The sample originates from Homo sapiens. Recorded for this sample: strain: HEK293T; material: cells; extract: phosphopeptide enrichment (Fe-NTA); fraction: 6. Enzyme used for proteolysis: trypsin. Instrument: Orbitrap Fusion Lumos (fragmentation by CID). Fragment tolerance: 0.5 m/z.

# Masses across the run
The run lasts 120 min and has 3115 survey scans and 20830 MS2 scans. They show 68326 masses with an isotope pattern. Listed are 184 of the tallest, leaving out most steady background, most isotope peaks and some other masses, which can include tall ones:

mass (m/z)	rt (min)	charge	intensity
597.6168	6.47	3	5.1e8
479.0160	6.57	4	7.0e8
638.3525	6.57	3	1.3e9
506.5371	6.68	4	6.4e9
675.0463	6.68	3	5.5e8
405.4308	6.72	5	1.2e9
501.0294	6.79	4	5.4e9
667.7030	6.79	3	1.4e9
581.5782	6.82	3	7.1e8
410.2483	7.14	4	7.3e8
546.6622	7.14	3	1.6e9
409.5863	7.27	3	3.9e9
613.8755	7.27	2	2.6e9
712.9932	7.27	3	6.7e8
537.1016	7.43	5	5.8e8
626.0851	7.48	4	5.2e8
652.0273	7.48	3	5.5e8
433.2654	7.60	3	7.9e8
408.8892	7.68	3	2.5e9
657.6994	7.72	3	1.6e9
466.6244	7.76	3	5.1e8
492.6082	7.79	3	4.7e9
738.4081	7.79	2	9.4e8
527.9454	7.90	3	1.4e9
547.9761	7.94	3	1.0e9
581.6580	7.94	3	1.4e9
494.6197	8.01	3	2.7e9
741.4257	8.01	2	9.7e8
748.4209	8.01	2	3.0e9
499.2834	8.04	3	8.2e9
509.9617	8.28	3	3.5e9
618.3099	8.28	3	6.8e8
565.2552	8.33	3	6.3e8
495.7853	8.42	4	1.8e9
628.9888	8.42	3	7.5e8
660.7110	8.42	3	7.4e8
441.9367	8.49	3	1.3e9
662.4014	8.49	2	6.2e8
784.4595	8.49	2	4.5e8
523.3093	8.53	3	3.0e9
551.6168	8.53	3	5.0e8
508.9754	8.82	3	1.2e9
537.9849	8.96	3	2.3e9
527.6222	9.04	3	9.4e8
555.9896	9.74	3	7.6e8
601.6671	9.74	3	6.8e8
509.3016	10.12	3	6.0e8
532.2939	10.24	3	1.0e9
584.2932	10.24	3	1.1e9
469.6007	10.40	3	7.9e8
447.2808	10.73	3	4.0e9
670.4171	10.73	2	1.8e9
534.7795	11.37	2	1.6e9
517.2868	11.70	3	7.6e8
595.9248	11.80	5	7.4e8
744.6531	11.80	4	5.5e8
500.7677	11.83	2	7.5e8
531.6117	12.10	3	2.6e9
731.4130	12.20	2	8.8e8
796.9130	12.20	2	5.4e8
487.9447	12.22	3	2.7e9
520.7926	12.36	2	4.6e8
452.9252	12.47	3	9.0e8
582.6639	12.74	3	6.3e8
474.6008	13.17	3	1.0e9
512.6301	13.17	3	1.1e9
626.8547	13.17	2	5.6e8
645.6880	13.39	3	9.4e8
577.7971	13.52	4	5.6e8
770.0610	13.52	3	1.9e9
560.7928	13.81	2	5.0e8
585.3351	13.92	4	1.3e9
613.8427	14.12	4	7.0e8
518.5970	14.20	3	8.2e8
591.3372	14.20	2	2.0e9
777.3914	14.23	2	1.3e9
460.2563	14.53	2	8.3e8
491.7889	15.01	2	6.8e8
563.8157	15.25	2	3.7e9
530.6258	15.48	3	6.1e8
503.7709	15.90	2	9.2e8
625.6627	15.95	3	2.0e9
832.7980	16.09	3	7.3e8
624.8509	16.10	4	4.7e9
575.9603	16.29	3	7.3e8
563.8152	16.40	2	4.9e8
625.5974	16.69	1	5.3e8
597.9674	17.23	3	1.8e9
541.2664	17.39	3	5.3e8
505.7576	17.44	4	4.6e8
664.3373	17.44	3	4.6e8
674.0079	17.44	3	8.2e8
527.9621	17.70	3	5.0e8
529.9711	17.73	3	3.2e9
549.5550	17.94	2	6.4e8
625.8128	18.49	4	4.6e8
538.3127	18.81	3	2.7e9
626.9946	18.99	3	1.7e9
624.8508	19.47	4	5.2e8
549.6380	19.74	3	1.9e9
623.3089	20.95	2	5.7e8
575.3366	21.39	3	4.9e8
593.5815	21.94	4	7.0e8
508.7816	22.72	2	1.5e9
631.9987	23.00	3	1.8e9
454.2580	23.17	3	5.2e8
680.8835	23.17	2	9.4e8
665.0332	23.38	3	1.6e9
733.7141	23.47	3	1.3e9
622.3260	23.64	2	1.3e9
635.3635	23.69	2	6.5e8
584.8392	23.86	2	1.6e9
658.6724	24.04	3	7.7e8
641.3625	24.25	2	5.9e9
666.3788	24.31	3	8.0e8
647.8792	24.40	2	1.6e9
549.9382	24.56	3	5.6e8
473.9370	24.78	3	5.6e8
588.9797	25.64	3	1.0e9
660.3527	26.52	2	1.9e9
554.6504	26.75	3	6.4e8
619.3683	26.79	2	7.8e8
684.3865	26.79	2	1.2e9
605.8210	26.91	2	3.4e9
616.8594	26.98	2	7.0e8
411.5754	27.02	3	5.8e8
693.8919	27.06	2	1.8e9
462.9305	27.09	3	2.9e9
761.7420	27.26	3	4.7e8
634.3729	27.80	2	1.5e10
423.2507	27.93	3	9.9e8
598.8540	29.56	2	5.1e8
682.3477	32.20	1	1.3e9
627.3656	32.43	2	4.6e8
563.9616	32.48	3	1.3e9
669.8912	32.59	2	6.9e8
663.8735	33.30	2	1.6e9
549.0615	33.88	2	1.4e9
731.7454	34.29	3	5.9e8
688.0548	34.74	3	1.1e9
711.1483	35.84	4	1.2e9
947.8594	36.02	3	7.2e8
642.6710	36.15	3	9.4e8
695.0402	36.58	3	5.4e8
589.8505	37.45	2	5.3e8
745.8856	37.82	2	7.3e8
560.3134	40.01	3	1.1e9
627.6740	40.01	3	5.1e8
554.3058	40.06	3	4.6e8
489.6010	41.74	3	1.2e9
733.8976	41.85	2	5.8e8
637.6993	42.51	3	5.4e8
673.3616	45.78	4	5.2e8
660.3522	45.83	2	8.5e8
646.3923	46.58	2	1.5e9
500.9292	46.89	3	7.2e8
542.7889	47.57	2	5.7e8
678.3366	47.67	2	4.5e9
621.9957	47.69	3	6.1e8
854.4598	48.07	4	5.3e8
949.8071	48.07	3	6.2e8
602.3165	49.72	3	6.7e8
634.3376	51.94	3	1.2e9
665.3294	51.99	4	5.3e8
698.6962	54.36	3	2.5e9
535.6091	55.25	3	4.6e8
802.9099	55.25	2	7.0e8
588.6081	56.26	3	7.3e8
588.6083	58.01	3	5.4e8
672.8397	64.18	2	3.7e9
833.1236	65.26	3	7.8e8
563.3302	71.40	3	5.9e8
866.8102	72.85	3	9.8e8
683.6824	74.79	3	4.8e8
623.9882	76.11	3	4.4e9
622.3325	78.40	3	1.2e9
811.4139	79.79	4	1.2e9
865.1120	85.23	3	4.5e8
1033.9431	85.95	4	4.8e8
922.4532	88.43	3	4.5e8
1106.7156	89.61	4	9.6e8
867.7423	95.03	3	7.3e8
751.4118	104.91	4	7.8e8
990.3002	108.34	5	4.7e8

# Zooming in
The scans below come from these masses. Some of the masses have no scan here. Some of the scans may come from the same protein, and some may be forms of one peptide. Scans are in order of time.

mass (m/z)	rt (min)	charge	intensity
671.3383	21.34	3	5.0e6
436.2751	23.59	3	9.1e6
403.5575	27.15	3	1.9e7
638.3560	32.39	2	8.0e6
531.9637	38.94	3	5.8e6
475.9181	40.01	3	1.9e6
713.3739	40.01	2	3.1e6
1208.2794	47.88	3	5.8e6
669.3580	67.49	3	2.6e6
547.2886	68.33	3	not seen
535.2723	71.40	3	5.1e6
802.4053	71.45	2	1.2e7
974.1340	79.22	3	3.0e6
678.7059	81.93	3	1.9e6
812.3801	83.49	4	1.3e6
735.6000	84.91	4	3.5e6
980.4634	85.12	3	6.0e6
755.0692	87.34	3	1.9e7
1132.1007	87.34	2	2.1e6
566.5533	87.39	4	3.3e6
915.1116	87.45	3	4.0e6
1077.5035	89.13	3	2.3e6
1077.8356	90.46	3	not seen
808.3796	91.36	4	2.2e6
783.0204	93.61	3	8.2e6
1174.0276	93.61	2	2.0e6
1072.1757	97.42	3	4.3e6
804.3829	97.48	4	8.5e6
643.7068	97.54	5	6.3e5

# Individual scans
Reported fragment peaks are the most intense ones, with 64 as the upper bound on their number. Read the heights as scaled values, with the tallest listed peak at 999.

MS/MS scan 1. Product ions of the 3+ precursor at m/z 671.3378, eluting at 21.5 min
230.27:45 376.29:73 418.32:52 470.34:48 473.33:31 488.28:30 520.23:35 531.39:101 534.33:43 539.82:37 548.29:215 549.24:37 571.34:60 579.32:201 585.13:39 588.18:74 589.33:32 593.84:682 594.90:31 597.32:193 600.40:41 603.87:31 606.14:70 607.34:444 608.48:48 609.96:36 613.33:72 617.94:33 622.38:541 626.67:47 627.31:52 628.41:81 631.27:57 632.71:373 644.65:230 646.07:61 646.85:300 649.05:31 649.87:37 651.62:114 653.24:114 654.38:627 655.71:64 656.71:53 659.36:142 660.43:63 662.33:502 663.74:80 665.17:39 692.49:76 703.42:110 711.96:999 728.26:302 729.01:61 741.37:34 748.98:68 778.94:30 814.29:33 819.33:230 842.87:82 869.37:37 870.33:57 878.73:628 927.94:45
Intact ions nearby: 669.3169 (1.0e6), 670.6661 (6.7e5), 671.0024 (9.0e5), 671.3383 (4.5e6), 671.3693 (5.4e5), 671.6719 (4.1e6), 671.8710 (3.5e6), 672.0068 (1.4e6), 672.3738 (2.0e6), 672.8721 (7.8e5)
Ions assigned:
376.29 → y(1)
520.23 → y(3)
607.34 → y(4)
819.33 → y(6)
488.28 → y(7)^2
593.84 → y(9)^2
418.32 → b(2)
531.39 → b(3)
659.36 → b(5)
597.32 → b(9)^2
703.42 → b(11)^2
628.41 → y(10)-H3PO4^2
692.49 → y(12)-H3PO4^2
748.98 → y(13)-H3PO4^2
728.26 → b(6)-H3PO4
548.29 → b(9)-H3PO4^2
654.38 → b(11)-H3PO4^2
608.48 → y(4) 13C
660.43 → b(5) 13C
Best match: [TMT6plex]-GMLGAS[Phospho]PNRPDSSGK[TMT6plex] (secure)
From: Protein FAM219B (FAM219B, Q5XKK7)

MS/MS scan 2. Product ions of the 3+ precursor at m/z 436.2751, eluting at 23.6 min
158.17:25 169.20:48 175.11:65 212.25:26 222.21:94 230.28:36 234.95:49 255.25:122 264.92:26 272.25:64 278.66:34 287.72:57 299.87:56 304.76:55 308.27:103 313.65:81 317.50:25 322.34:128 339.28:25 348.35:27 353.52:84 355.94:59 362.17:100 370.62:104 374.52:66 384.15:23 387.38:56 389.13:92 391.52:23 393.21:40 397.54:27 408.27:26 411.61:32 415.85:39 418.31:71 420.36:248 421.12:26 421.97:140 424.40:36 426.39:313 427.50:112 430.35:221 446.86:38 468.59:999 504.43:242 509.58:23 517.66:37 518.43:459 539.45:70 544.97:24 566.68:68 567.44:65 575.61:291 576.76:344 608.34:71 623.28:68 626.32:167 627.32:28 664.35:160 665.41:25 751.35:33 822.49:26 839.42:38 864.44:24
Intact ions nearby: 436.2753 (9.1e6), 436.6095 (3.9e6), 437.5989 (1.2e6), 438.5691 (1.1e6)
Ions assigned:
175.11 → y(1)
272.25 → y(2)
664.35 → y(6)
751.35 → y(7)
864.44 → y(8)
222.21 → b(2)^2
322.34 → b(4)^2
370.62 → b(5)^2
839.42 → b(6)
420.36 → b(6)^2
518.43 → b(8)^2
255.25 → y(2)-NH3
426.39 → b(2)-NH3
626.32 → b(4)-NH3
362.17 → b(5)-H2O^2 or b(5)-NH3^2
468.59 → y(4) or b(7)^2
430.35 → precursor-H2O^3
427.50 → b(2)-NH3 13C
627.32 → b(4)-NH3 13C
665.41 → y(6) 13C
Best match: [TMT6plex]-GRLSPVPVPR (secure)
From: RNA-binding protein Raly (RALY, Q9UKM9)

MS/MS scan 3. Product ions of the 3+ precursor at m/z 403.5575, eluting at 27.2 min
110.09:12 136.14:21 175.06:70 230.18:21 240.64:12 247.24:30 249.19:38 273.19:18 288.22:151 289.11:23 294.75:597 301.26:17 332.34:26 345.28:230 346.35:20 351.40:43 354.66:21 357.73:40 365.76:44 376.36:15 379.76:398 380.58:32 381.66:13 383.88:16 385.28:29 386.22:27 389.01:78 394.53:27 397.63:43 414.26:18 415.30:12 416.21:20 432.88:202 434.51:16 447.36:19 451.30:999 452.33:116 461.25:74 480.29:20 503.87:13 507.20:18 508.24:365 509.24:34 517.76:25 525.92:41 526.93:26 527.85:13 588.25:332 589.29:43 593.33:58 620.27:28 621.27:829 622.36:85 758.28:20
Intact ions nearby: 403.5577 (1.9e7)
Ions assigned:
175.06 → y(1)
288.22 → y(2)
451.30 → y(3)
588.25 → y(4)
294.75 → y(4)^2
351.40 → y(5)^2
432.88 → y(6)^2
345.28 → b(1)
508.24 → b(2)
621.27 → b(3)
379.76 → b(4)^2
461.25 → b(5)^2
517.76 → b(6)^2
480.29 → a(2)
593.33 → a(3)
110.09 → immonium H
136.14 → immonium Y
452.33 → y(3) 13C
509.24 → b(2) 13C
589.29 → y(4) 13C
622.36 → b(3) 13C
Best match: [TMT6plex]-DYLHYIR (secure)
From: Small ribosomal subunit protein uS17 (RPS11, P62280)

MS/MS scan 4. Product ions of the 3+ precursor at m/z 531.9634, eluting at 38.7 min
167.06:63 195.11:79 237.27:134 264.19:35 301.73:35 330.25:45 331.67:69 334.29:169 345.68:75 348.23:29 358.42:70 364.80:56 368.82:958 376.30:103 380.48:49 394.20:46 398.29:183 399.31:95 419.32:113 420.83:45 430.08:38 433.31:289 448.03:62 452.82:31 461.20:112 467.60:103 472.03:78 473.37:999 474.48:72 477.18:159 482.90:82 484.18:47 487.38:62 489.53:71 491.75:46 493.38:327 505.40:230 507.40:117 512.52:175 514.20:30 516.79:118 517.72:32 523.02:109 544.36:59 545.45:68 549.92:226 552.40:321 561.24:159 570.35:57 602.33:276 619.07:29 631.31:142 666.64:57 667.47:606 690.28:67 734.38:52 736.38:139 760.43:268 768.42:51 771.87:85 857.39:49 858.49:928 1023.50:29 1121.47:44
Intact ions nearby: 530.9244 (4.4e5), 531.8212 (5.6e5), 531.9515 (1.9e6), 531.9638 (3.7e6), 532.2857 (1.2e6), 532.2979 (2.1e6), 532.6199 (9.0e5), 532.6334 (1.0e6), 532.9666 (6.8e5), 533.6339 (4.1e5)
Ions assigned:
376.30 → y(1)
505.40 → y(2)
602.33 → y(3)
301.73 → y(3)^2
398.29 → y(8)^3
473.37 → b(3)
237.27 → b(3)^2
570.35 → b(4)
545.45 → b(8)^2
487.38 → y(2)-H2O
512.52 → y(7)-H3PO4^2
448.03 → b(7)-H3PO4^2
368.82 → y(7)-H2O^3 or b(5)^2
552.40 → b(4)-H2O or y(7)-H2O^2
561.24 → y(7)^2 or b(9)-H3PO4^2
474.48 → b(3) 13C
Best match: [TMT6plex]-TAAPS[Phospho]VRPEK[TMT6plex] (uncertain)
From: Ribosome biogenesis protein BOP1 (BOP1, Q14137), if the peptide is right

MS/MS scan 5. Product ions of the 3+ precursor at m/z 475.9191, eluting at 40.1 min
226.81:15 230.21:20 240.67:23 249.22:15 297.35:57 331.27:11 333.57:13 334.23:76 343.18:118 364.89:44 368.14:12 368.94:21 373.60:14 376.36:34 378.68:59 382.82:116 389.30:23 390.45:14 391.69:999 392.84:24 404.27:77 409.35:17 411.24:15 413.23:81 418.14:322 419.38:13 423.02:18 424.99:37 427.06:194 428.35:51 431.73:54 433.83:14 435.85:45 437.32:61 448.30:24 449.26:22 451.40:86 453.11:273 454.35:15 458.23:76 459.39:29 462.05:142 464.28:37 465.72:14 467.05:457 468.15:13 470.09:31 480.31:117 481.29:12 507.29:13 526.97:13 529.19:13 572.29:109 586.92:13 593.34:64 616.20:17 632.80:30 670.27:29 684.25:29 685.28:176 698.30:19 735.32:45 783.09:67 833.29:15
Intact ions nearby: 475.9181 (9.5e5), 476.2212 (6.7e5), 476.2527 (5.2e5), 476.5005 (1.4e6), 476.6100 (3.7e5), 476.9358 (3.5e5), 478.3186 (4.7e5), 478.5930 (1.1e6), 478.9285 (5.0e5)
Ions assigned:
389.30 → y(3)
670.27 → y(5)
343.18 → b(1)
480.31 → b(2)
593.34 → b(3)
378.68 → b(4)^2
435.85 → b(5)^2
458.23 → y(4)-H3PO4
572.29 → y(5)-H3PO4
735.32 → y(6)-H3PO4
427.06 → b(5)-H2O^2 or b(5)-NH3^2
459.39 → y(4)-H3PO4 13C
481.29 → b(2) 13C
Best match: [TMT6plex]-LHLYNS[Phospho]LTR (probable)
From: Cysteine--tRNA ligase, cytoplasmic (CARS1, P49589)

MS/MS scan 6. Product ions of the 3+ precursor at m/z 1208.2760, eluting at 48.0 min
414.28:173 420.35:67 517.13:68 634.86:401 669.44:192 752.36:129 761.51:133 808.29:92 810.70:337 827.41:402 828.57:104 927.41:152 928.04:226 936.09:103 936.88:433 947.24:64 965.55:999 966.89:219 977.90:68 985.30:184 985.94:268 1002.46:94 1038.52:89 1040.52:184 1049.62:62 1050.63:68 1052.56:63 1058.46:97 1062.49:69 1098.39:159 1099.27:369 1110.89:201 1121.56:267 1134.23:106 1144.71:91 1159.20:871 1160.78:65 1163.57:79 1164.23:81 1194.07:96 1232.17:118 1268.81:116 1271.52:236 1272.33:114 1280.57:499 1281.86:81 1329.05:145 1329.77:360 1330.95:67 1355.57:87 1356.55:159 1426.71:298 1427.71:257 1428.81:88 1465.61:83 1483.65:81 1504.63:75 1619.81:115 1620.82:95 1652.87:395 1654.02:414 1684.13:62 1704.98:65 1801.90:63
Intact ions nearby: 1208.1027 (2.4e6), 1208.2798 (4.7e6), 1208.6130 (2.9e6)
Ions assigned: none made
Best match: no peptide assigned

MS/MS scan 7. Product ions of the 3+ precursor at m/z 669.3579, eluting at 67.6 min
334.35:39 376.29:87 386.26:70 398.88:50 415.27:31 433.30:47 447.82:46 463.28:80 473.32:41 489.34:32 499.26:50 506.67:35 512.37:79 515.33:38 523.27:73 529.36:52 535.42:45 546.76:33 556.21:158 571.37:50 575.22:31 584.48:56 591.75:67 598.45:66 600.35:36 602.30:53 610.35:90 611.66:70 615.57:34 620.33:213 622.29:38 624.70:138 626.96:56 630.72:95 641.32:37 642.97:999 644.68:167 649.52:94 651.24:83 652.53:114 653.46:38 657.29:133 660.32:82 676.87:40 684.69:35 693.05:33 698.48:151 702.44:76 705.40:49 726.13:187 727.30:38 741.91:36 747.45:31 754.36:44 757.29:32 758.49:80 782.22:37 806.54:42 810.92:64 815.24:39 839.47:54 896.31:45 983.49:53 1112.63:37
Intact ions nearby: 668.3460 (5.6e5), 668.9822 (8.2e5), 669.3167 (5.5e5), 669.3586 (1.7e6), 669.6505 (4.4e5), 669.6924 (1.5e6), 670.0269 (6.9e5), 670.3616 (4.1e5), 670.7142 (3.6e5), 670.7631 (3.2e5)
Ions assigned:
556.21 → y(6)
983.49 → y(11)
1112.63 → y(12)
651.24 → y(7)-H2O
398.88 → b(5)-H3PO4^2
463.28 → b(6)-H3PO4^2
535.42 → b(8)-H3PO4^2
591.75 → b(9)-H3PO4^2
620.33 → b(10)-H3PO4^2
660.32 → b(10)-H2O^2
676.87 → b(11)-H3PO4^2
726.13 → b(11)^2 or y(8)
Best match: [TMT6plex]-RLS[Phospho]VEESGLGLGLGPGR (secure)
From: Ankyrin repeat domain-containing protein SOWAHA (SOWAHA, Q2M3V2)

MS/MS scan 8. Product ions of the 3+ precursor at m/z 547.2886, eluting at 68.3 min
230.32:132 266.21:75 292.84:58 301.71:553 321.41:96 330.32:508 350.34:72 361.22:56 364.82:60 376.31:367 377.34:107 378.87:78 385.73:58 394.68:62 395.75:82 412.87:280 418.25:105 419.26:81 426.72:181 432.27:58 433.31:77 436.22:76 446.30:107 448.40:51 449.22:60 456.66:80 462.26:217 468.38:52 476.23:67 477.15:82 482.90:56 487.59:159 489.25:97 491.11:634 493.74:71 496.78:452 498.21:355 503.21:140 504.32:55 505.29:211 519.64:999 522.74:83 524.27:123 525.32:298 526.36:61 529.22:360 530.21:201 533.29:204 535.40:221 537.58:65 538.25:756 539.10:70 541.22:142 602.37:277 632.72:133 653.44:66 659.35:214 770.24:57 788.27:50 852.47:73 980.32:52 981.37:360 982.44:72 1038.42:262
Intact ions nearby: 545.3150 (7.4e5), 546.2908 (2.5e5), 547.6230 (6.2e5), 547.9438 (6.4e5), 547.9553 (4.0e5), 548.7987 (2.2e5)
Ions assigned:
376.31 → y(1)
489.25 → y(2)
602.37 → y(3)
301.71 → y(3)^2
659.35 → y(4)
330.32 → y(4)^2
394.68 → y(5)^2
852.47 → b(4)
426.72 → b(4)^2
981.37 → b(5)
491.11 → b(5)^2
1038.42 → b(6)
519.64 → b(6)^2
632.72 → b(8)^2 or y(8)^2
982.44 → b(5) 13C
Best match: [TMT6plex]-FT[Phospho]T[Phospho]LEGLLK[TMT6plex] (secure)
From: Zinc finger protein ZPR1 (ZPR1, O75312)

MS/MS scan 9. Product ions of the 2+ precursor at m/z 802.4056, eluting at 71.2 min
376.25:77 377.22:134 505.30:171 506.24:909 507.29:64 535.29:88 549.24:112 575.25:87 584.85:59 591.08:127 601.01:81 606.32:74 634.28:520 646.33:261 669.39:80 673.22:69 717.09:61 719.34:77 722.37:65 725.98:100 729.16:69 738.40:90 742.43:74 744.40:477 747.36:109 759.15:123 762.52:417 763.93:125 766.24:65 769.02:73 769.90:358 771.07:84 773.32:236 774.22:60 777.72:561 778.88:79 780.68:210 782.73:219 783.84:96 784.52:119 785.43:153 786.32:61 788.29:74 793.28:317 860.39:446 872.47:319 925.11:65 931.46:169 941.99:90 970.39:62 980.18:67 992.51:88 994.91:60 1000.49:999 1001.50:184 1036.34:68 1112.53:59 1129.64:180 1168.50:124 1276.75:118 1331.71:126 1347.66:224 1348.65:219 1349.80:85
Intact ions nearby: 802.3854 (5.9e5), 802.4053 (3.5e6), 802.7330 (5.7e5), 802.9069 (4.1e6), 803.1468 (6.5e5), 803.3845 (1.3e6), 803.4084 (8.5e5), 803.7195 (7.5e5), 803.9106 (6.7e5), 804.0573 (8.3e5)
Ions assigned:
506.24 → y(4)
673.22 → y(5)
744.40 → y(6)
970.39 → y(8)
377.22 → b(1)
505.30 → b(2)
634.28 → b(3)
747.36 → b(4)
860.39 → b(5)
931.46 → b(6)
575.25 → y(5)-H3PO4
646.33 → y(6)-H3PO4
872.47 → y(8)-H3PO4
1129.64 → y(10)-H3PO4
1000.49 → b(7)-H3PO4
1331.71 → b(10)-H3PO4
606.32 → a(3)
719.34 → a(4)
793.28 → precursor-H2O^2
507.29 → y(4) 13C
Best match: [TMT6plex]-FQELLAS[Phospho]PAYR (secure)
From: Ribosome biogenesis protein SLX9 homolog (SLX9, Q9NSI2)

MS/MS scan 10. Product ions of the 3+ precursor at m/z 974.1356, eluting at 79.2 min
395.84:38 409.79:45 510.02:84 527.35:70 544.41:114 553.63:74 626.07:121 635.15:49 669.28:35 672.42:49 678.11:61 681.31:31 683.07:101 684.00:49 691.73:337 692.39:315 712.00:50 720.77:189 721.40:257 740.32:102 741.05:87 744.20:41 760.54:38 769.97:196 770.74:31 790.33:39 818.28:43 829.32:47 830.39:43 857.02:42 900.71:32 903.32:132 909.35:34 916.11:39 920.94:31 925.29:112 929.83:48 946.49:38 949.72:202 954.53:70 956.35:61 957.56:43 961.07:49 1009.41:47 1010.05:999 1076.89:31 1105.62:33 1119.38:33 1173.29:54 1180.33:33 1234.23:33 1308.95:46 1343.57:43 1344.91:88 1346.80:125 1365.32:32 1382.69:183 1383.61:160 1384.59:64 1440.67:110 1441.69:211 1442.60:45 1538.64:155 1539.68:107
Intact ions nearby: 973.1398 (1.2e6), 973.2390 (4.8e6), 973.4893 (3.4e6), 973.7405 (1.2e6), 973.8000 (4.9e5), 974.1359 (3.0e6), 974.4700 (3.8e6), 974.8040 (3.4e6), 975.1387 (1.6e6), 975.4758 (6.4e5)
Ions assigned:
1441.69 → y(11)
721.40 → y(11)^2
1538.64 → y(12)
769.97 → y(12)^2
527.35 → b(3)
681.31 → b(5)
409.79 → b(6)^2
510.02 → b(8)^2
1105.62 → b(9)
1382.69 → b(11)
691.73 → b(11)^2
740.32 → b(12)^2
1343.57 → y(11)-H3PO4
672.42 → y(11)-H3PO4^2
1440.67 → y(12)-H3PO4
683.07 → b(11)-H2O^2
1383.61 → b(11) 13C
1442.60 → y(11) 13C
1539.68 → y(12) 13C
Best match: [TMT6plex]-LALPGHAESYNPPPEYLLS[Phospho]EEER (probable)
From: Ribosome biogenesis protein BOP1 (BOP1, Q14137)

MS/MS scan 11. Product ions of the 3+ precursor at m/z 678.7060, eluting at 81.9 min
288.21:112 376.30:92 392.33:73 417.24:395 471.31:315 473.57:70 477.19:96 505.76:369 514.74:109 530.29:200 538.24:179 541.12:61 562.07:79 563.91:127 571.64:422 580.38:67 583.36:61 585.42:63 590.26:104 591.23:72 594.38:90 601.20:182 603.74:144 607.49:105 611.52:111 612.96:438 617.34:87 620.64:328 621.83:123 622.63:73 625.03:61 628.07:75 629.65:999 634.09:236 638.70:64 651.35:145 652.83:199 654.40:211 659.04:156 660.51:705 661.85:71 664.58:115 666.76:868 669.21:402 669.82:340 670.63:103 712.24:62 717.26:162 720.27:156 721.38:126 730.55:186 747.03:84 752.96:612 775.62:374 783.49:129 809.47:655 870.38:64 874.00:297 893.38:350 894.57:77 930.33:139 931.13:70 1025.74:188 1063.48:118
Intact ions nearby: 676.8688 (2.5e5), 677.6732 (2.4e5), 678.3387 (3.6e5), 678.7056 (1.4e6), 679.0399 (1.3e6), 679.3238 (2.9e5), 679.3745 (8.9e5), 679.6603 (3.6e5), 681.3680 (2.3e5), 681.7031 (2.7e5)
Ions assigned:
288.21 → y(2)
417.24 → y(3)
530.29 → y(4)
601.20 → y(5)
893.38 → y(7)
1063.48 → y(9)
661.85 → y(12)^2
471.31 → b(3)
783.49 → b(7)
870.38 → b(8)
514.74 → b(10)^2
571.64 → b(11)^2
717.26 → b(13)^2
752.96 → b(14)^2
809.47 → b(15)^2
874.00 → b(16)^2
617.34 → y(11)-H2O^2
505.76 → b(10)-H2O^2
652.83 → b(12)^2 or y(12)-H2O^2
894.57 → y(7) 13C
Best match: [TMT6plex]-AAVPSGASTGIYEALELR (probable)
From: Alpha-enolase (ENO1, P06733) (or a close relative)

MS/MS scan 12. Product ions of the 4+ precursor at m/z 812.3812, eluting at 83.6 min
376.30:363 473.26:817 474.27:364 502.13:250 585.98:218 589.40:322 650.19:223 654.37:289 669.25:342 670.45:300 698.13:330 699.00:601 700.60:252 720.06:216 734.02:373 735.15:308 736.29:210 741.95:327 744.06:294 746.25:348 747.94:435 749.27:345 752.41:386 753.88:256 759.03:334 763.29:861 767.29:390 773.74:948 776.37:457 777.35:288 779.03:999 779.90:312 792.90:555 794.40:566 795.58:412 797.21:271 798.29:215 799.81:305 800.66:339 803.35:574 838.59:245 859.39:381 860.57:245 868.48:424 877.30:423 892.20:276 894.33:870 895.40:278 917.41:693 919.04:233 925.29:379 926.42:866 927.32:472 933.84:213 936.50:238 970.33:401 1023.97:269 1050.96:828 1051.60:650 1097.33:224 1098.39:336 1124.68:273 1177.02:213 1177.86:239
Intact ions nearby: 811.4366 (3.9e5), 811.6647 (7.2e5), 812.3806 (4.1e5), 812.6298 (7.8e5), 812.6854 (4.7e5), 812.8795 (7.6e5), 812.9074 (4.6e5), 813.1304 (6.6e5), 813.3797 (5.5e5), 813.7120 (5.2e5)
Ions assigned:
376.30 → y(1)
585.98 → y(8)^2
926.42 → y(15)^2
970.33 → y(16)^2
1177.02 → y(20)^2
894.33 → b(6)
925.29 → b(15)^2
895.40 → b(6) 13C
Best match: [TMT6plex]-GAFM[Oxidation]LEPEGMSPMEPAGVS[Phospho]PM[Oxidation]PGTQK[TMT6plex] (favoured)
From: Condensin-2 complex subunit H2 (NCAPH2, Q6IBW4), if the peptide is right

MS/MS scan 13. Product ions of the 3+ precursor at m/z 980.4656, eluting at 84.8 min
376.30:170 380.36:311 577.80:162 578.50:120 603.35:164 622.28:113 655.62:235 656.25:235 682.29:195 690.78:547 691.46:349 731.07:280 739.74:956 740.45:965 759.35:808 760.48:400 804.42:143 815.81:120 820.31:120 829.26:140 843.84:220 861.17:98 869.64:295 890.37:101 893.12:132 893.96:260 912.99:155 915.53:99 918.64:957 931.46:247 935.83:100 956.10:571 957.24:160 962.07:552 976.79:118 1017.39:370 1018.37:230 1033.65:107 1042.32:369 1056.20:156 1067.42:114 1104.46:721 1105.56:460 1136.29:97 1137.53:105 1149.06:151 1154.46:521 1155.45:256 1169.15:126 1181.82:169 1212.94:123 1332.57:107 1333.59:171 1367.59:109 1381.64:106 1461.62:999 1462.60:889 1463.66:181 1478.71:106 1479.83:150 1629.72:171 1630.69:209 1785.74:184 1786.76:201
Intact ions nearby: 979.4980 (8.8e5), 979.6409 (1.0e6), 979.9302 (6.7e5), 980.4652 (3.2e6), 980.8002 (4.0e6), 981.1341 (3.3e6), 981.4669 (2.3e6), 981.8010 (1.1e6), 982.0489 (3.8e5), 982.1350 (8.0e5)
Ions assigned:
376.30 → y(1)
759.35 → y(5)
380.36 → y(5)^2
890.37 → y(6)
1154.46 → y(8)
577.80 → y(8)^2
1381.64 → y(11)
691.46 → y(11)^2
1478.71 → y(12)
739.74 → y(12)^2
804.42 → y(13)^2
918.64 → y(15)^2
962.07 → y(16)^2
1056.20 → y(18)^2
1169.15 → y(20)^2
603.35 → b(3)
829.26 → b(5)
1017.39 → b(7)
1104.46 → b(8)
1332.57 → b(10)
1461.62 → b(11)
1629.72 → b(13)
815.81 → b(13)^2
843.84 → b(14)^2
1785.74 → b(15)
1137.53 → y(8)-NH3
578.50 → y(9)-H3PO4^2
912.99 → y(16)-H3PO4^2
1042.32 → b(18)-H3PO4^2
682.29 → b(4)-H2O or y(11)-H2O^2
869.64 → y(15)-H3PO4^2 or y(14)^2
976.79 → b(16)^2 or b(17)-H3PO4^2
760.48 → y(5) 13C
1018.37 → b(7) 13C
1105.56 → b(8) 13C
1155.45 → y(8) 13C
1462.60 → b(11) 13C
1630.69 → b(13) 13C
1786.76 → b(15) 13C
Best match: [TMT6plex]-MLEPEGMSPMEPAGVS[Phospho]PMPGTQK[TMT6plex] (secure)
From: Condensin-2 complex subunit H2 (NCAPH2, Q6IBW4)

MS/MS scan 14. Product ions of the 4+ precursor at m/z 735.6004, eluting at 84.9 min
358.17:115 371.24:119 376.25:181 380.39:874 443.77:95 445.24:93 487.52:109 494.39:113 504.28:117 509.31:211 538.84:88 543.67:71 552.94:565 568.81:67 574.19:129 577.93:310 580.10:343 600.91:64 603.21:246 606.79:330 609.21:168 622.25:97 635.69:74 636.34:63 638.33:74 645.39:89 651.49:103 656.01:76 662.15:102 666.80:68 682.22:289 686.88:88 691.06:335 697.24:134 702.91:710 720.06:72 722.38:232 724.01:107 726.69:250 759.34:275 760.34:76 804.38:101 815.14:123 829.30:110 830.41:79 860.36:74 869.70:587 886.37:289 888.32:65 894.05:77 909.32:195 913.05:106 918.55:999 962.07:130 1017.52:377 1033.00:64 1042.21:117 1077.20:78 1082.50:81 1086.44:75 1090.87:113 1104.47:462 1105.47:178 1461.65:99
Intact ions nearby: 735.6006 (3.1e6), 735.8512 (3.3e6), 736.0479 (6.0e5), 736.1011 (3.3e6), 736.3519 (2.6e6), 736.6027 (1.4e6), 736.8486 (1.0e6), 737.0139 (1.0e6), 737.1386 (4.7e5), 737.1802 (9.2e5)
The same neutral mass as scan 13, in a different charge state and at about the same time. Recurring here: that scan's b(8), y(1), y(5), y(5)^2, y(8)^2, y(13)^2, y(15)^2 and y(16)^2.
Ions assigned:
376.25 → y(1)
504.28 → y(2)
759.34 → y(5)
380.39 → y(5)^2
494.39 → y(7)^2
577.93 → y(8)^2
656.01 → y(10)^2
804.38 → y(13)^2
918.55 → y(15)^2
962.07 → y(16)^2
603.21 → b(3)
829.30 → b(5)
886.37 → b(6)
443.77 → b(6)^2
1017.52 → b(7)
509.31 → b(7)^2
1104.47 → b(8)
552.94 → b(8)^2
666.80 → b(10)^2
1090.87 → b(18)^2
358.17 → y(1)-H2O
645.39 → y(4)-NH3
606.79 → y(10)-H3PO4^2
913.05 → y(16)-H3PO4^2
1086.44 → b(8)-H2O
722.38 → b(11)-H2O^2
1042.21 → b(18)-H3PO4^2
682.22 → b(4)-H2O or y(11)-H2O^2
691.06 → y(12)-H3PO4^2 or y(11)^2
869.70 → y(14)^2 or y(15)-H3PO4^2
1461.65 → b(11) or y(12)-NH3
760.34 → y(5) 13C
1105.47 → b(8) 13C
Best match: [TMT6plex]-MLEPEGMSPMEPAGVS[Phospho]PMPGTQK[TMT6plex] (secure)
From: Condensin-2 complex subunit H2 (NCAPH2, Q6IBW4)

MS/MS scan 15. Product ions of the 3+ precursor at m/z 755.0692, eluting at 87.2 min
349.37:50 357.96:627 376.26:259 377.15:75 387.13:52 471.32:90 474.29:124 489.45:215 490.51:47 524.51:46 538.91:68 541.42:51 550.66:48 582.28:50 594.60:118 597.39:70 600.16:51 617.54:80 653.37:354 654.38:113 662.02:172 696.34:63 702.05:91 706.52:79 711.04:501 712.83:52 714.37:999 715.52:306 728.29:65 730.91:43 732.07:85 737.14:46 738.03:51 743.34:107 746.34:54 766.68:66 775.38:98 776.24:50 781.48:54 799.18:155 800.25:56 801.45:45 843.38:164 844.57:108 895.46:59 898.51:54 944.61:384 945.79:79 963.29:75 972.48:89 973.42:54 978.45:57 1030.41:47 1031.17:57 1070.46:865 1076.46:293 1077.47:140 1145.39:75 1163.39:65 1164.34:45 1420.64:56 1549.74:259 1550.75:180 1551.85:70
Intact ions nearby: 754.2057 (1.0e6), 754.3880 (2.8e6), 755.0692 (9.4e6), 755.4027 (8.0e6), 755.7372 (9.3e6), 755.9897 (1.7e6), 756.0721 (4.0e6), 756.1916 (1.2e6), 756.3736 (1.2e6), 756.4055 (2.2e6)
Ions assigned:
376.26 → y(1)
489.45 → y(2)
617.54 → y(3)
714.37 → y(4)
843.38 → y(5)
972.48 → y(6)
550.66 → y(7)^2
594.60 → y(8)^2
963.29 → b(6)
1076.46 → b(7)
538.91 → b(7)^2
1163.39 → b(8)
582.28 → b(8)^2
1420.64 → b(10)
711.04 → b(10)^2
1549.74 → b(11)
944.61 → b(14)^2
696.34 → y(4)-H2O
653.37 → b(4)-H3PO4
978.45 → b(7)-H3PO4
597.39 → b(9)-H3PO4^2
662.02 → b(10)-H3PO4^2
702.05 → b(10)-H2O^2
895.46 → b(14)-H3PO4^2
357.96 → y(4)^2 or b(1)
471.32 → b(2) or y(2)-H2O
775.38 → b(11)^2 or b(12)-H3PO4^2
377.15 → y(1) 13C
490.51 → y(2) 13C
654.38 → b(4)-H3PO4 13C
715.52 → y(4) 13C
844.57 → y(5) 13C
973.42 → y(6) 13C
1077.47 → b(7) 13C
1164.34 → b(8) 13C
1550.75 → b(11) 13C
Best match: [TMT6plex]-QIS[Phospho]LPDLSQEEPQLK[TMT6plex] (secure)
From: Mitochondrial fission regulator 1 (MTFR1, Q15390)

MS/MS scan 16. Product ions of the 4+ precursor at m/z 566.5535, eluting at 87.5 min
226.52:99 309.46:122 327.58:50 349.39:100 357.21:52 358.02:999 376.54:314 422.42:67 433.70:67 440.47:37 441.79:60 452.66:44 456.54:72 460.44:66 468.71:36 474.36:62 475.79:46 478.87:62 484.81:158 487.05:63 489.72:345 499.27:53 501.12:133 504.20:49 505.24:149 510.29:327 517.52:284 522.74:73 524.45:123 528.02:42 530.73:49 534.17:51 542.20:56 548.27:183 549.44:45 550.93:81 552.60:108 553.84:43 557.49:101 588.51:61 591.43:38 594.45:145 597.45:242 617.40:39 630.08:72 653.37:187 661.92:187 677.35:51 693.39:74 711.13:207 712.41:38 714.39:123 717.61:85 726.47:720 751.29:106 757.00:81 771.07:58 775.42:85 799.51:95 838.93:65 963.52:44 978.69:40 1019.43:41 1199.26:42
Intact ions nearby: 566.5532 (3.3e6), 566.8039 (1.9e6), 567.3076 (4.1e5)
The same neutral mass as scan 15, at another charge and at about the same time. Shared peaks include scan 15's b(6), b(10)^2, y(3), y(4), y(7)^2 and y(8)^2.
Ions assigned:
617.40 → y(3)
309.46 → y(3)^2
714.39 → y(4)
422.42 → y(5)^2
550.93 → y(7)^2
594.45 → y(8)^2
757.00 → y(11)^2
358.02 → b(1)
751.29 → b(4)
963.52 → b(6)
711.13 → b(10)^2
775.42 → b(11)^2
653.37 → b(4)-H3PO4
489.72 → b(7)-H3PO4^2
597.45 → b(9)-H3PO4^2
661.92 → b(10)-H3PO4^2
726.47 → b(11)-H3PO4^2
838.93 → b(13)-H3PO4^2
376.54 → y(1) or b(4)^2
Best match: [TMT6plex]-QIS[Phospho]LPDLSQEEPQLK[TMT6plex] (secure)
From: Mitochondrial fission regulator 1 (MTFR1, Q15390)

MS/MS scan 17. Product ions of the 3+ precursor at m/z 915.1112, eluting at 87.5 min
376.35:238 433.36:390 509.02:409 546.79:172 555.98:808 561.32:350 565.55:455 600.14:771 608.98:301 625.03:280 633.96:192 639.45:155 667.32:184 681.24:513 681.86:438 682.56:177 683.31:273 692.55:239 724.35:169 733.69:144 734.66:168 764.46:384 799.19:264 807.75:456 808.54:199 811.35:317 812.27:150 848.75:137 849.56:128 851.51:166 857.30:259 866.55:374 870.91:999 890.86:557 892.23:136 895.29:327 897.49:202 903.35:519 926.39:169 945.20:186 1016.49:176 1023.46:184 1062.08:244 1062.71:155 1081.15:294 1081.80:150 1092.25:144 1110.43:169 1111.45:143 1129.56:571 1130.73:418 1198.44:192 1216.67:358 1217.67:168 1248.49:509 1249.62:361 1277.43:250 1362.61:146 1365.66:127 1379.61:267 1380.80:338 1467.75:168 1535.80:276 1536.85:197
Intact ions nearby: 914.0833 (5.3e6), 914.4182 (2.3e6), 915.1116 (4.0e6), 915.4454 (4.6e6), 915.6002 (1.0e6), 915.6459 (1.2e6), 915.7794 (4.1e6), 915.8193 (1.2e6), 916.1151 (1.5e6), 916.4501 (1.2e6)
Ions assigned:
376.35 → y(1)
433.36 → y(2)
561.32 → y(3)
724.35 → y(4)
811.35 → y(5)
926.39 → y(6)
1110.43 → y(8)
555.98 → y(8)^2
1277.43 → y(9)
764.46 → y(11)^2
807.75 → y(12)^2
667.32 → b(4)
1016.49 → b(7)
1129.56 → b(8)
1216.67 → b(9)
1379.61 → b(10)
1092.25 → b(17)^2
633.96 → y(10)-H3PO4^2
681.24 → b(10)-H2O^2
1535.80 → b(12)-H3PO4
639.45 → y(9)^2 or a(4)
812.27 → y(5) 13C
1111.45 → y(8) 13C
1130.73 → b(8) 13C
1217.67 → b(9) 13C
1536.85 → b(12)-H3PO4 13C
Best match: [TMT6plex]-INPIYDALSYSS[Phospho]PSDSYQGK[TMT6plex] (probable); or [TMT6plex]-INPIYDALSYS[Phospho]SPSDSYQGK[TMT6plex] (outside chance)
From: Nectin-2 (NECTIN2, Q92692)

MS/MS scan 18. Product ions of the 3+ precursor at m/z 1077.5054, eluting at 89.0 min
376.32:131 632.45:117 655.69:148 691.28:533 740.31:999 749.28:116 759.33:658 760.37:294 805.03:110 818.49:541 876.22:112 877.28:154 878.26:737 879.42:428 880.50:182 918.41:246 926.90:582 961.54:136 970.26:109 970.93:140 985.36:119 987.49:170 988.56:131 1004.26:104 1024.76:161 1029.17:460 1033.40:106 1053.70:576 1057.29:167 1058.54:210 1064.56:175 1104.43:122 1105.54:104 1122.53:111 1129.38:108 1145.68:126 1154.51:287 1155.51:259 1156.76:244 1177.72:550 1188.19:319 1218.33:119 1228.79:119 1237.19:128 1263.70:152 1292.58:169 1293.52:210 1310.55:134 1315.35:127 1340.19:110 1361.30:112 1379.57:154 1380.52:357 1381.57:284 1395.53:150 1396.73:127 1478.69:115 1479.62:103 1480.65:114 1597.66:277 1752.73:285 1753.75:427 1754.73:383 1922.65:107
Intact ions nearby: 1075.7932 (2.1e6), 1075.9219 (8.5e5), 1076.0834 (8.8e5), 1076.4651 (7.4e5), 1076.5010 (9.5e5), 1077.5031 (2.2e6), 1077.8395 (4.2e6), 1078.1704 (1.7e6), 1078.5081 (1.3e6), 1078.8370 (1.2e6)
Relative to scan 13, this peptide measures about 291.12 Da heavier. The peaks in common include that scan's y(1), y(5), y(8), y(11) and y(12). Shifted by that mass: that scan's b(11) to 1752.73 (b(14) here).
Ions assigned:
376.32 → y(1)
759.33 → y(5)
987.49 → y(7)
1154.51 → y(8)
1310.55 → y(10)
655.69 → y(10)^2
1381.57 → y(11)
1478.69 → y(12)
740.31 → y(12)^2
926.90 → y(15)^2
970.26 → y(16)^2
749.28 → b(5)
1104.43 → b(8)
1292.58 → b(10)
1379.57 → b(11)
1752.73 → b(14)
1122.53 → b(19)^2
1293.52 → y(10)-NH3
1753.75 → y(15)-H3PO4
1315.35 → b(24)-H3PO4^2
691.28 → y(11)^2 or y(12)-H3PO4^2
878.26 → y(14)^2 or b(6)
760.37 → y(5) 13C
988.56 → y(7) 13C
1105.54 → b(8) 13C
1155.51 → y(8) 13C
1479.62 → y(12) 13C
Best match: [TMT6plex]-GAFMLEPEGMSPM[Oxidation]EPAGVS[Phospho]PMPGTQK[TMT6plex] (uncertain); or [TMT6plex]-GAFMLEPEGM[Oxidation]SPMEPAGVS[Phospho]PMPGTQK[TMT6plex] (outside chance)
From: Condensin-2 complex subunit H2 (NCAPH2, Q6IBW4)

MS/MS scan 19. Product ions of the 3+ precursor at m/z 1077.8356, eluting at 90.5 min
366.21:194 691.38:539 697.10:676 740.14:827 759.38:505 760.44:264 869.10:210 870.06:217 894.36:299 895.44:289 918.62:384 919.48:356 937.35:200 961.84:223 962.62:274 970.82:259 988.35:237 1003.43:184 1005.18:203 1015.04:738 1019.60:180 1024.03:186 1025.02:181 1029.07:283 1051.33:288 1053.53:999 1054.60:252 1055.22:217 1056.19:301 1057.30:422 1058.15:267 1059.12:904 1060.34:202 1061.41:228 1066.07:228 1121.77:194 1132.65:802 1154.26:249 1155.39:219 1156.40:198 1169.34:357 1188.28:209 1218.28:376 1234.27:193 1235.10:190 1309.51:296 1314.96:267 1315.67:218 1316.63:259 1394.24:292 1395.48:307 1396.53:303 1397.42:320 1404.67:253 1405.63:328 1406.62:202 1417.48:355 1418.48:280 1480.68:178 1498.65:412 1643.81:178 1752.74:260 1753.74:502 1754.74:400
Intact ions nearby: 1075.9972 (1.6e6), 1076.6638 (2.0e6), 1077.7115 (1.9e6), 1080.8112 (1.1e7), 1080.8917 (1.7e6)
Ions assigned:
759.38 → y(5)
1154.26 → y(8)
740.14 → y(12)^2
870.06 → y(14)^2
918.62 → y(15)^2
961.84 → y(16)^2
1056.19 → y(18)^2
1169.34 → y(20)^2
894.36 → b(6)
1395.48 → b(11)
1752.74 → b(14)
1314.96 → b(24)-H3PO4^2 or y(23)-H3PO4^2
760.44 → y(5) 13C
1155.39 → y(8) 13C
1396.53 → b(11) 13C
Best match: [TMT6plex]-GAFM[Oxidation]LEPEGMSPMEPAGVS[Phospho]PMPGTQK[TMT6plex] selected as M+1 (favoured); or [TMT6plex]-GAFM[Oxidation]LEPEGMSPMEPAGVS[Phospho]PMPGTQ[Deamidated]K[TMT6plex] (outside chance); or [TMT6plex]-GAFMLEPEGM[Oxidation]SPMEPAGVS[Phospho]PMPGTQK[TMT6plex] selected as M+1 (outside chance)
From: Condensin-2 complex subunit H2 (NCAPH2, Q6IBW4)

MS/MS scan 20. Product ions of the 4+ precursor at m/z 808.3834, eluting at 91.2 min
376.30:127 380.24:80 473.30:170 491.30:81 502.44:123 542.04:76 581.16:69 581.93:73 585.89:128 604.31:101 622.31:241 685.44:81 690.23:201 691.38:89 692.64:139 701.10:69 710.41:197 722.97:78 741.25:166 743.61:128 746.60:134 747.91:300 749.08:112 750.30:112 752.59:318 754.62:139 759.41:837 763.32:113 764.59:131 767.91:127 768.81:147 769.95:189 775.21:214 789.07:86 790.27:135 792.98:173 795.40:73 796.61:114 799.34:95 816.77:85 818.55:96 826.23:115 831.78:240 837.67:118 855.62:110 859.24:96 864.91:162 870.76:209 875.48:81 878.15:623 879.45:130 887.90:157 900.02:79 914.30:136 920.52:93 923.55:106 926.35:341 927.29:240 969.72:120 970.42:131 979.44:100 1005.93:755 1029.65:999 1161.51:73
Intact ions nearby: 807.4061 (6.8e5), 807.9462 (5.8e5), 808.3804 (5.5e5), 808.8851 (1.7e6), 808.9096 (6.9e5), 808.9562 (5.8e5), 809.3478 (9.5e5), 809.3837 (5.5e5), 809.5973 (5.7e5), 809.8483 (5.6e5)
Ions assigned:
376.30 → y(1)
759.41 → y(5)
502.44 → y(7)^2
747.91 → y(12)^2
878.15 → y(14)^2
926.35 → y(15)^2
970.42 → y(16)^2
1161.51 → b(9)
795.40 → b(13)-H2O^2
Best match: [TMT6plex]-GAFMLEPEGMSPMEPAGVS[Phospho]PM[Oxidation]PGTQK[TMT6plex] (probable)
From: Condensin-2 complex subunit H2 (NCAPH2, Q6IBW4)

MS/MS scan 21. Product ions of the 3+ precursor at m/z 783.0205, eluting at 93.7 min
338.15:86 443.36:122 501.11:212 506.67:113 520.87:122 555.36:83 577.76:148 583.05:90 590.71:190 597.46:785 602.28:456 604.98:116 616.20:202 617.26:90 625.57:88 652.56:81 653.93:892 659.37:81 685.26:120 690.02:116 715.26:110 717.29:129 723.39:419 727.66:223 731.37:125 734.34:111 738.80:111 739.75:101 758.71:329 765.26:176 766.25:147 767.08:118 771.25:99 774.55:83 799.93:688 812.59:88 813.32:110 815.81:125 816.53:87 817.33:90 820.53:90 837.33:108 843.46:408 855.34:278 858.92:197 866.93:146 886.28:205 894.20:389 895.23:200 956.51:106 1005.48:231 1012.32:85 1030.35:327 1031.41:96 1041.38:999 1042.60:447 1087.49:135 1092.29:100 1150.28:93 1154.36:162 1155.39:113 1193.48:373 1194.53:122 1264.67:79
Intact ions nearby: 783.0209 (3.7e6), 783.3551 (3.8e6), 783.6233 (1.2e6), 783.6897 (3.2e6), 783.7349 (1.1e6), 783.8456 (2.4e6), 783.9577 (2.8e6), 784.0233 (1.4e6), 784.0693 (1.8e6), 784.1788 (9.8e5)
Ions assigned:
338.15 → y(2)
501.11 → y(3)
616.20 → y(4)
894.20 → y(6)
1041.38 → y(7)
1154.36 → y(8)
577.76 → y(8)^2
659.37 → y(9)^2
731.37 → y(11)^2
723.39 → b(5)
886.28 → b(6)
1030.35 → b(8)
1193.48 → b(9)
597.46 → b(9)^2
653.93 → b(10)^2
1005.48 → b(15)^2
1012.32 → b(8)-H2O
506.67 → b(8)-H2O^2
604.98 → b(10)-H3PO4^2
817.33 → b(13)-H3PO4^2
956.51 → b(15)-H3PO4^2
617.26 → y(4) 13C
895.23 → y(6) 13C
1031.41 → b(8) 13C
1155.39 → y(8) 13C
1194.53 → b(9) 13C
Best match: [TMT6plex]-AAS[Phospho]AIYSGYIFDYDYYR (probable)
From: RNA-binding protein Raly (RALY, Q9UKM9)

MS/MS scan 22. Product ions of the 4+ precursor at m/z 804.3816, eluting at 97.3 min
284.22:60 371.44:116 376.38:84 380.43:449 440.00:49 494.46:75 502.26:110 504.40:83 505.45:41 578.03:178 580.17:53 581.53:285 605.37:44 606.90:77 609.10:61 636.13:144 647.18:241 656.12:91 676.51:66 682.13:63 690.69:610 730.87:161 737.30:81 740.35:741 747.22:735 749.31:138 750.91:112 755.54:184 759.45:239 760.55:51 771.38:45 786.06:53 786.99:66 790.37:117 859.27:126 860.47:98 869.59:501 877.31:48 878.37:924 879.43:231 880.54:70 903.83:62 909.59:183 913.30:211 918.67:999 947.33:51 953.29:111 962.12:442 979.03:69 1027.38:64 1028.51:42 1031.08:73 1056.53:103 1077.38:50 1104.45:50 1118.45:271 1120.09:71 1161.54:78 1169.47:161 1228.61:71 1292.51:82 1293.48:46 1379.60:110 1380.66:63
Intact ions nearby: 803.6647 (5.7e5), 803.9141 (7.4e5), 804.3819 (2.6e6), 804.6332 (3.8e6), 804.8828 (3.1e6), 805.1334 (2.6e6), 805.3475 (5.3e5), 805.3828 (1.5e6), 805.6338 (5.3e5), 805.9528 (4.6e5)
Compared with scan 20, this peptide measures about 16.01 Da lighter. Recurring here: that scan's b(9), y(1) and y(5). Moved by the same mass, divided by the ion's charge: scan 20's y(7)^2 to 494.46, y(12)^2 to 740.35, y(15)^2 to 918.67, y(16)^2 to 962.12.
Ions assigned:
376.38 → y(1)
504.40 → y(2)
605.37 → y(3)
759.45 → y(5)
380.43 → y(5)^2
494.46 → y(7)^2
656.12 → y(10)^2
740.35 → y(12)^2
918.67 → y(15)^2
962.12 → y(16)^2
1027.38 → y(17)^2
1169.47 → y(20)^2
636.13 → b(4)
749.31 → b(5)
878.37 → b(6)
1104.45 → b(8)
1161.54 → b(9)
1292.51 → b(10)
1379.60 → b(11)
1031.08 → b(18)^2
1056.53 → y(8)-H3PO4
606.90 → y(10)-H3PO4^2
755.54 → y(13)-H3PO4^2
909.59 → y(15)-H2O^2
1120.09 → y(20)-H3PO4^2
760.55 → y(5) 13C
879.43 → b(6) 13C
Best match: [TMT6plex]-GAFMLEPEGMSPMEPAGVS[Phospho]PMPGTQK[TMT6plex] (secure)
From: Condensin-2 complex subunit H2 (NCAPH2, Q6IBW4)

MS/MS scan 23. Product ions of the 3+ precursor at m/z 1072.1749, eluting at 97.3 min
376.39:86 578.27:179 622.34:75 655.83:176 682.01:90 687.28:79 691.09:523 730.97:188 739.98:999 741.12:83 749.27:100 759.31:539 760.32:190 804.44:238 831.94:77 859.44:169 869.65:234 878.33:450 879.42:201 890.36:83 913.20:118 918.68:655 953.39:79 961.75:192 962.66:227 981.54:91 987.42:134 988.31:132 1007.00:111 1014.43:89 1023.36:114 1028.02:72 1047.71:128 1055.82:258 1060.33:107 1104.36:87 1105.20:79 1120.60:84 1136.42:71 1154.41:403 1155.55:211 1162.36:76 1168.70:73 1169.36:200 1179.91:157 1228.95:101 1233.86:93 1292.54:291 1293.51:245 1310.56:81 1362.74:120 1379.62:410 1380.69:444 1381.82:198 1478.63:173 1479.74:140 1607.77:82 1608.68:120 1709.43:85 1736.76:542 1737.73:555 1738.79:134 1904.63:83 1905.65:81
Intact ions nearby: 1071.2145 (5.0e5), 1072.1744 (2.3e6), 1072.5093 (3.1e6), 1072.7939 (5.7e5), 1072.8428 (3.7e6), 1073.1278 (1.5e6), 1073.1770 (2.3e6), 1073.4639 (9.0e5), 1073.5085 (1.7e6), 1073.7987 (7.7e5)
The same neutral mass as scan 22, in a different charge state and at about the same time. The peaks in common include scan 22's b(11), y(1), y(5), y(10)^2, y(12)^2, y(15)^2, y(16)^2 and y(20)^2.
Ions assigned:
376.39 → y(1)
759.31 → y(5)
890.36 → y(6)
987.42 → y(7)
1154.41 → y(8)
1310.56 → y(10)
655.83 → y(10)^2
1478.63 → y(12)
739.98 → y(12)^2
918.68 → y(15)^2
961.75 → y(16)^2
1055.82 → y(18)^2
1120.60 → y(19)^2
1169.36 → y(20)^2
1233.86 → y(21)^2
749.27 → b(5)
878.33 → b(6)
1104.36 → b(8)
1292.54 → b(10)
1379.62 → b(11)
1736.76 → b(14)
1904.63 → b(16)
981.54 → b(17)^2
1228.95 → b(21)^2
1136.42 → y(8)-H2O
1380.69 → y(12)-H3PO4
913.20 → y(16)-H3PO4^2
1007.00 → y(18)-H3PO4^2
1179.91 → b(21)-H3PO4^2
578.27 → y(9)-H3PO4^2 or y(8)^2
691.09 → y(12)-H3PO4^2 or y(11)^2
804.44 → y(13)^2 or b(13)^2
869.65 → y(15)-H3PO4^2 or y(14)^2
1607.77 → y(13) or b(13)
760.32 → y(5) 13C
879.42 → b(6) 13C
1293.51 → b(10) 13C
1381.82 → y(12)-H3PO4 13C
1479.74 → y(12) 13C
1737.73 → b(14) 13C
1905.65 → b(16) 13C
Best match: [TMT6plex]-GAFMLEPEGMSPMEPAGVS[Phospho]PMPGTQK[TMT6plex] (secure)
From: Condensin-2 complex subunit H2 (NCAPH2, Q6IBW4)

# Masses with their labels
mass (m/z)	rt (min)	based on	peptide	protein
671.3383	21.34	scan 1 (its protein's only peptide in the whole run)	[TMT6plex]-GMLGAS[Phospho]PNRPDSSGK[TMT6plex]	FAM219B (rests on one peptide)
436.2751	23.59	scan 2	[TMT6plex]-GRLSPVPVPR	RALY
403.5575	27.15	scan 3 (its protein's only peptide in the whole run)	[TMT6plex]-DYLHYIR	RPS11 (rests on one peptide)
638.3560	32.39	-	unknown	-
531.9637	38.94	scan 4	[TMT6plex]-TAAPS[Phospho]VRPEK[TMT6plex] (uncertain)	BOP1, if the peptide is right
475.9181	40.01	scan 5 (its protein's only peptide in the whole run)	[TMT6plex]-LHLYNS[Phospho]LTR	CARS1 (rests on one peptide)
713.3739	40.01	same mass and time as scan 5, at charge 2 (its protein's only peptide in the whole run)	[TMT6plex]-LHLYNS[Phospho]LTR	CARS1 (rests on one peptide)
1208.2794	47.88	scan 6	unknown	-
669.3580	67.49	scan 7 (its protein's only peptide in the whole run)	[TMT6plex]-RLS[Phospho]VEESGLGLGLGPGR	SOWAHA (rests on one peptide)
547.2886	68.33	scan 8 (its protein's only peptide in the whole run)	[TMT6plex]-FT[Phospho]T[Phospho]LEGLLK[TMT6plex]	ZPR1 (rests on one peptide)
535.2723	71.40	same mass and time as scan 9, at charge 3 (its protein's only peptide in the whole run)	[TMT6plex]-FQELLAS[Phospho]PAYR	SLX9 (rests on one peptide)
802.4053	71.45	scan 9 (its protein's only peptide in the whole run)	[TMT6plex]-FQELLAS[Phospho]PAYR	SLX9 (rests on one peptide)
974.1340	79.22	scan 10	[TMT6plex]-LALPGHAESYNPPPEYLLS[Phospho]EEER	BOP1
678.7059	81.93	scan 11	[TMT6plex]-AAVPSGASTGIYEALELR	ENO1 (or a close relative)
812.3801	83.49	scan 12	[TMT6plex]-GAFM[Oxidation]LEPEGMSPMEPAGVS[Phospho]PM[Oxidation]PGTQK[TMT6plex] (uncertain)	NCAPH2, if the peptide is right
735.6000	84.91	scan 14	[TMT6plex]-MLEPEGMSPMEPAGVS[Phospho]PMPGTQK[TMT6plex]	NCAPH2
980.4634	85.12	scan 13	[TMT6plex]-MLEPEGMSPMEPAGVS[Phospho]PMPGTQK[TMT6plex]	NCAPH2
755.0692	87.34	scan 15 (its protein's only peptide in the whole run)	[TMT6plex]-QIS[Phospho]LPDLSQEEPQLK[TMT6plex]	MTFR1 (rests on one peptide)
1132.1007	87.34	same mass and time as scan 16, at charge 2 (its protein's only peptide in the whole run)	[TMT6plex]-QIS[Phospho]LPDLSQEEPQLK[TMT6plex]	MTFR1 (rests on one peptide)
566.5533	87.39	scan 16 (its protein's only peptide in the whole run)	[TMT6plex]-QIS[Phospho]LPDLSQEEPQLK[TMT6plex]	MTFR1 (rests on one peptide)
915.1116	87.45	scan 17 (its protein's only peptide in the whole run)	[TMT6plex]-INPIYDALSYSS[Phospho]PSDSYQGK[TMT6plex] (site uncertain)	NECTIN2 (rests on one peptide)
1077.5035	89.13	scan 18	[TMT6plex]-GAFMLEPEGMSPM[Oxidation]EPAGVS[Phospho]PMPGTQK[TMT6plex] (site uncertain)	NCAPH2
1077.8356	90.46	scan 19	[TMT6plex]-GAFM[Oxidation]LEPEGMSPMEPAGVS[Phospho]PMPGTQK[TMT6plex] selected as M+1 (modification uncertain)	NCAPH2
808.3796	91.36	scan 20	[TMT6plex]-GAFMLEPEGMSPMEPAGVS[Phospho]PM[Oxidation]PGTQK[TMT6plex]	NCAPH2
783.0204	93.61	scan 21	[TMT6plex]-AAS[Phospho]AIYSGYIFDYDYYR	RALY
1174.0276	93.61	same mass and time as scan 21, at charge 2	[TMT6plex]-AAS[Phospho]AIYSGYIFDYDYYR	RALY
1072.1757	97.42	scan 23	[TMT6plex]-GAFMLEPEGMSPMEPAGVS[Phospho]PMPGTQK[TMT6plex]	NCAPH2
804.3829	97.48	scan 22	[TMT6plex]-GAFMLEPEGMSPMEPAGVS[Phospho]PMPGTQK[TMT6plex]	NCAPH2
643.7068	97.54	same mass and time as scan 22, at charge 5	[TMT6plex]-GAFMLEPEGMSPMEPAGVS[Phospho]PMPGTQK[TMT6plex]	NCAPH2

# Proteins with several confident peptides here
- Scans 2 and 21: 2 peptides of RNA-binding protein Raly (RALY, Q9UKM9). These scans cover residues 104-120 and 132-141 of its 306 residues.
- Scans 13, 14, 18, 19, 20, 22 and 23: 2 peptides of Condensin-2 complex subunit H2 (NCAPH2, Q6IBW4). These scans cover residues 190-215 of its 605 residues. Scan 12 may belong here too.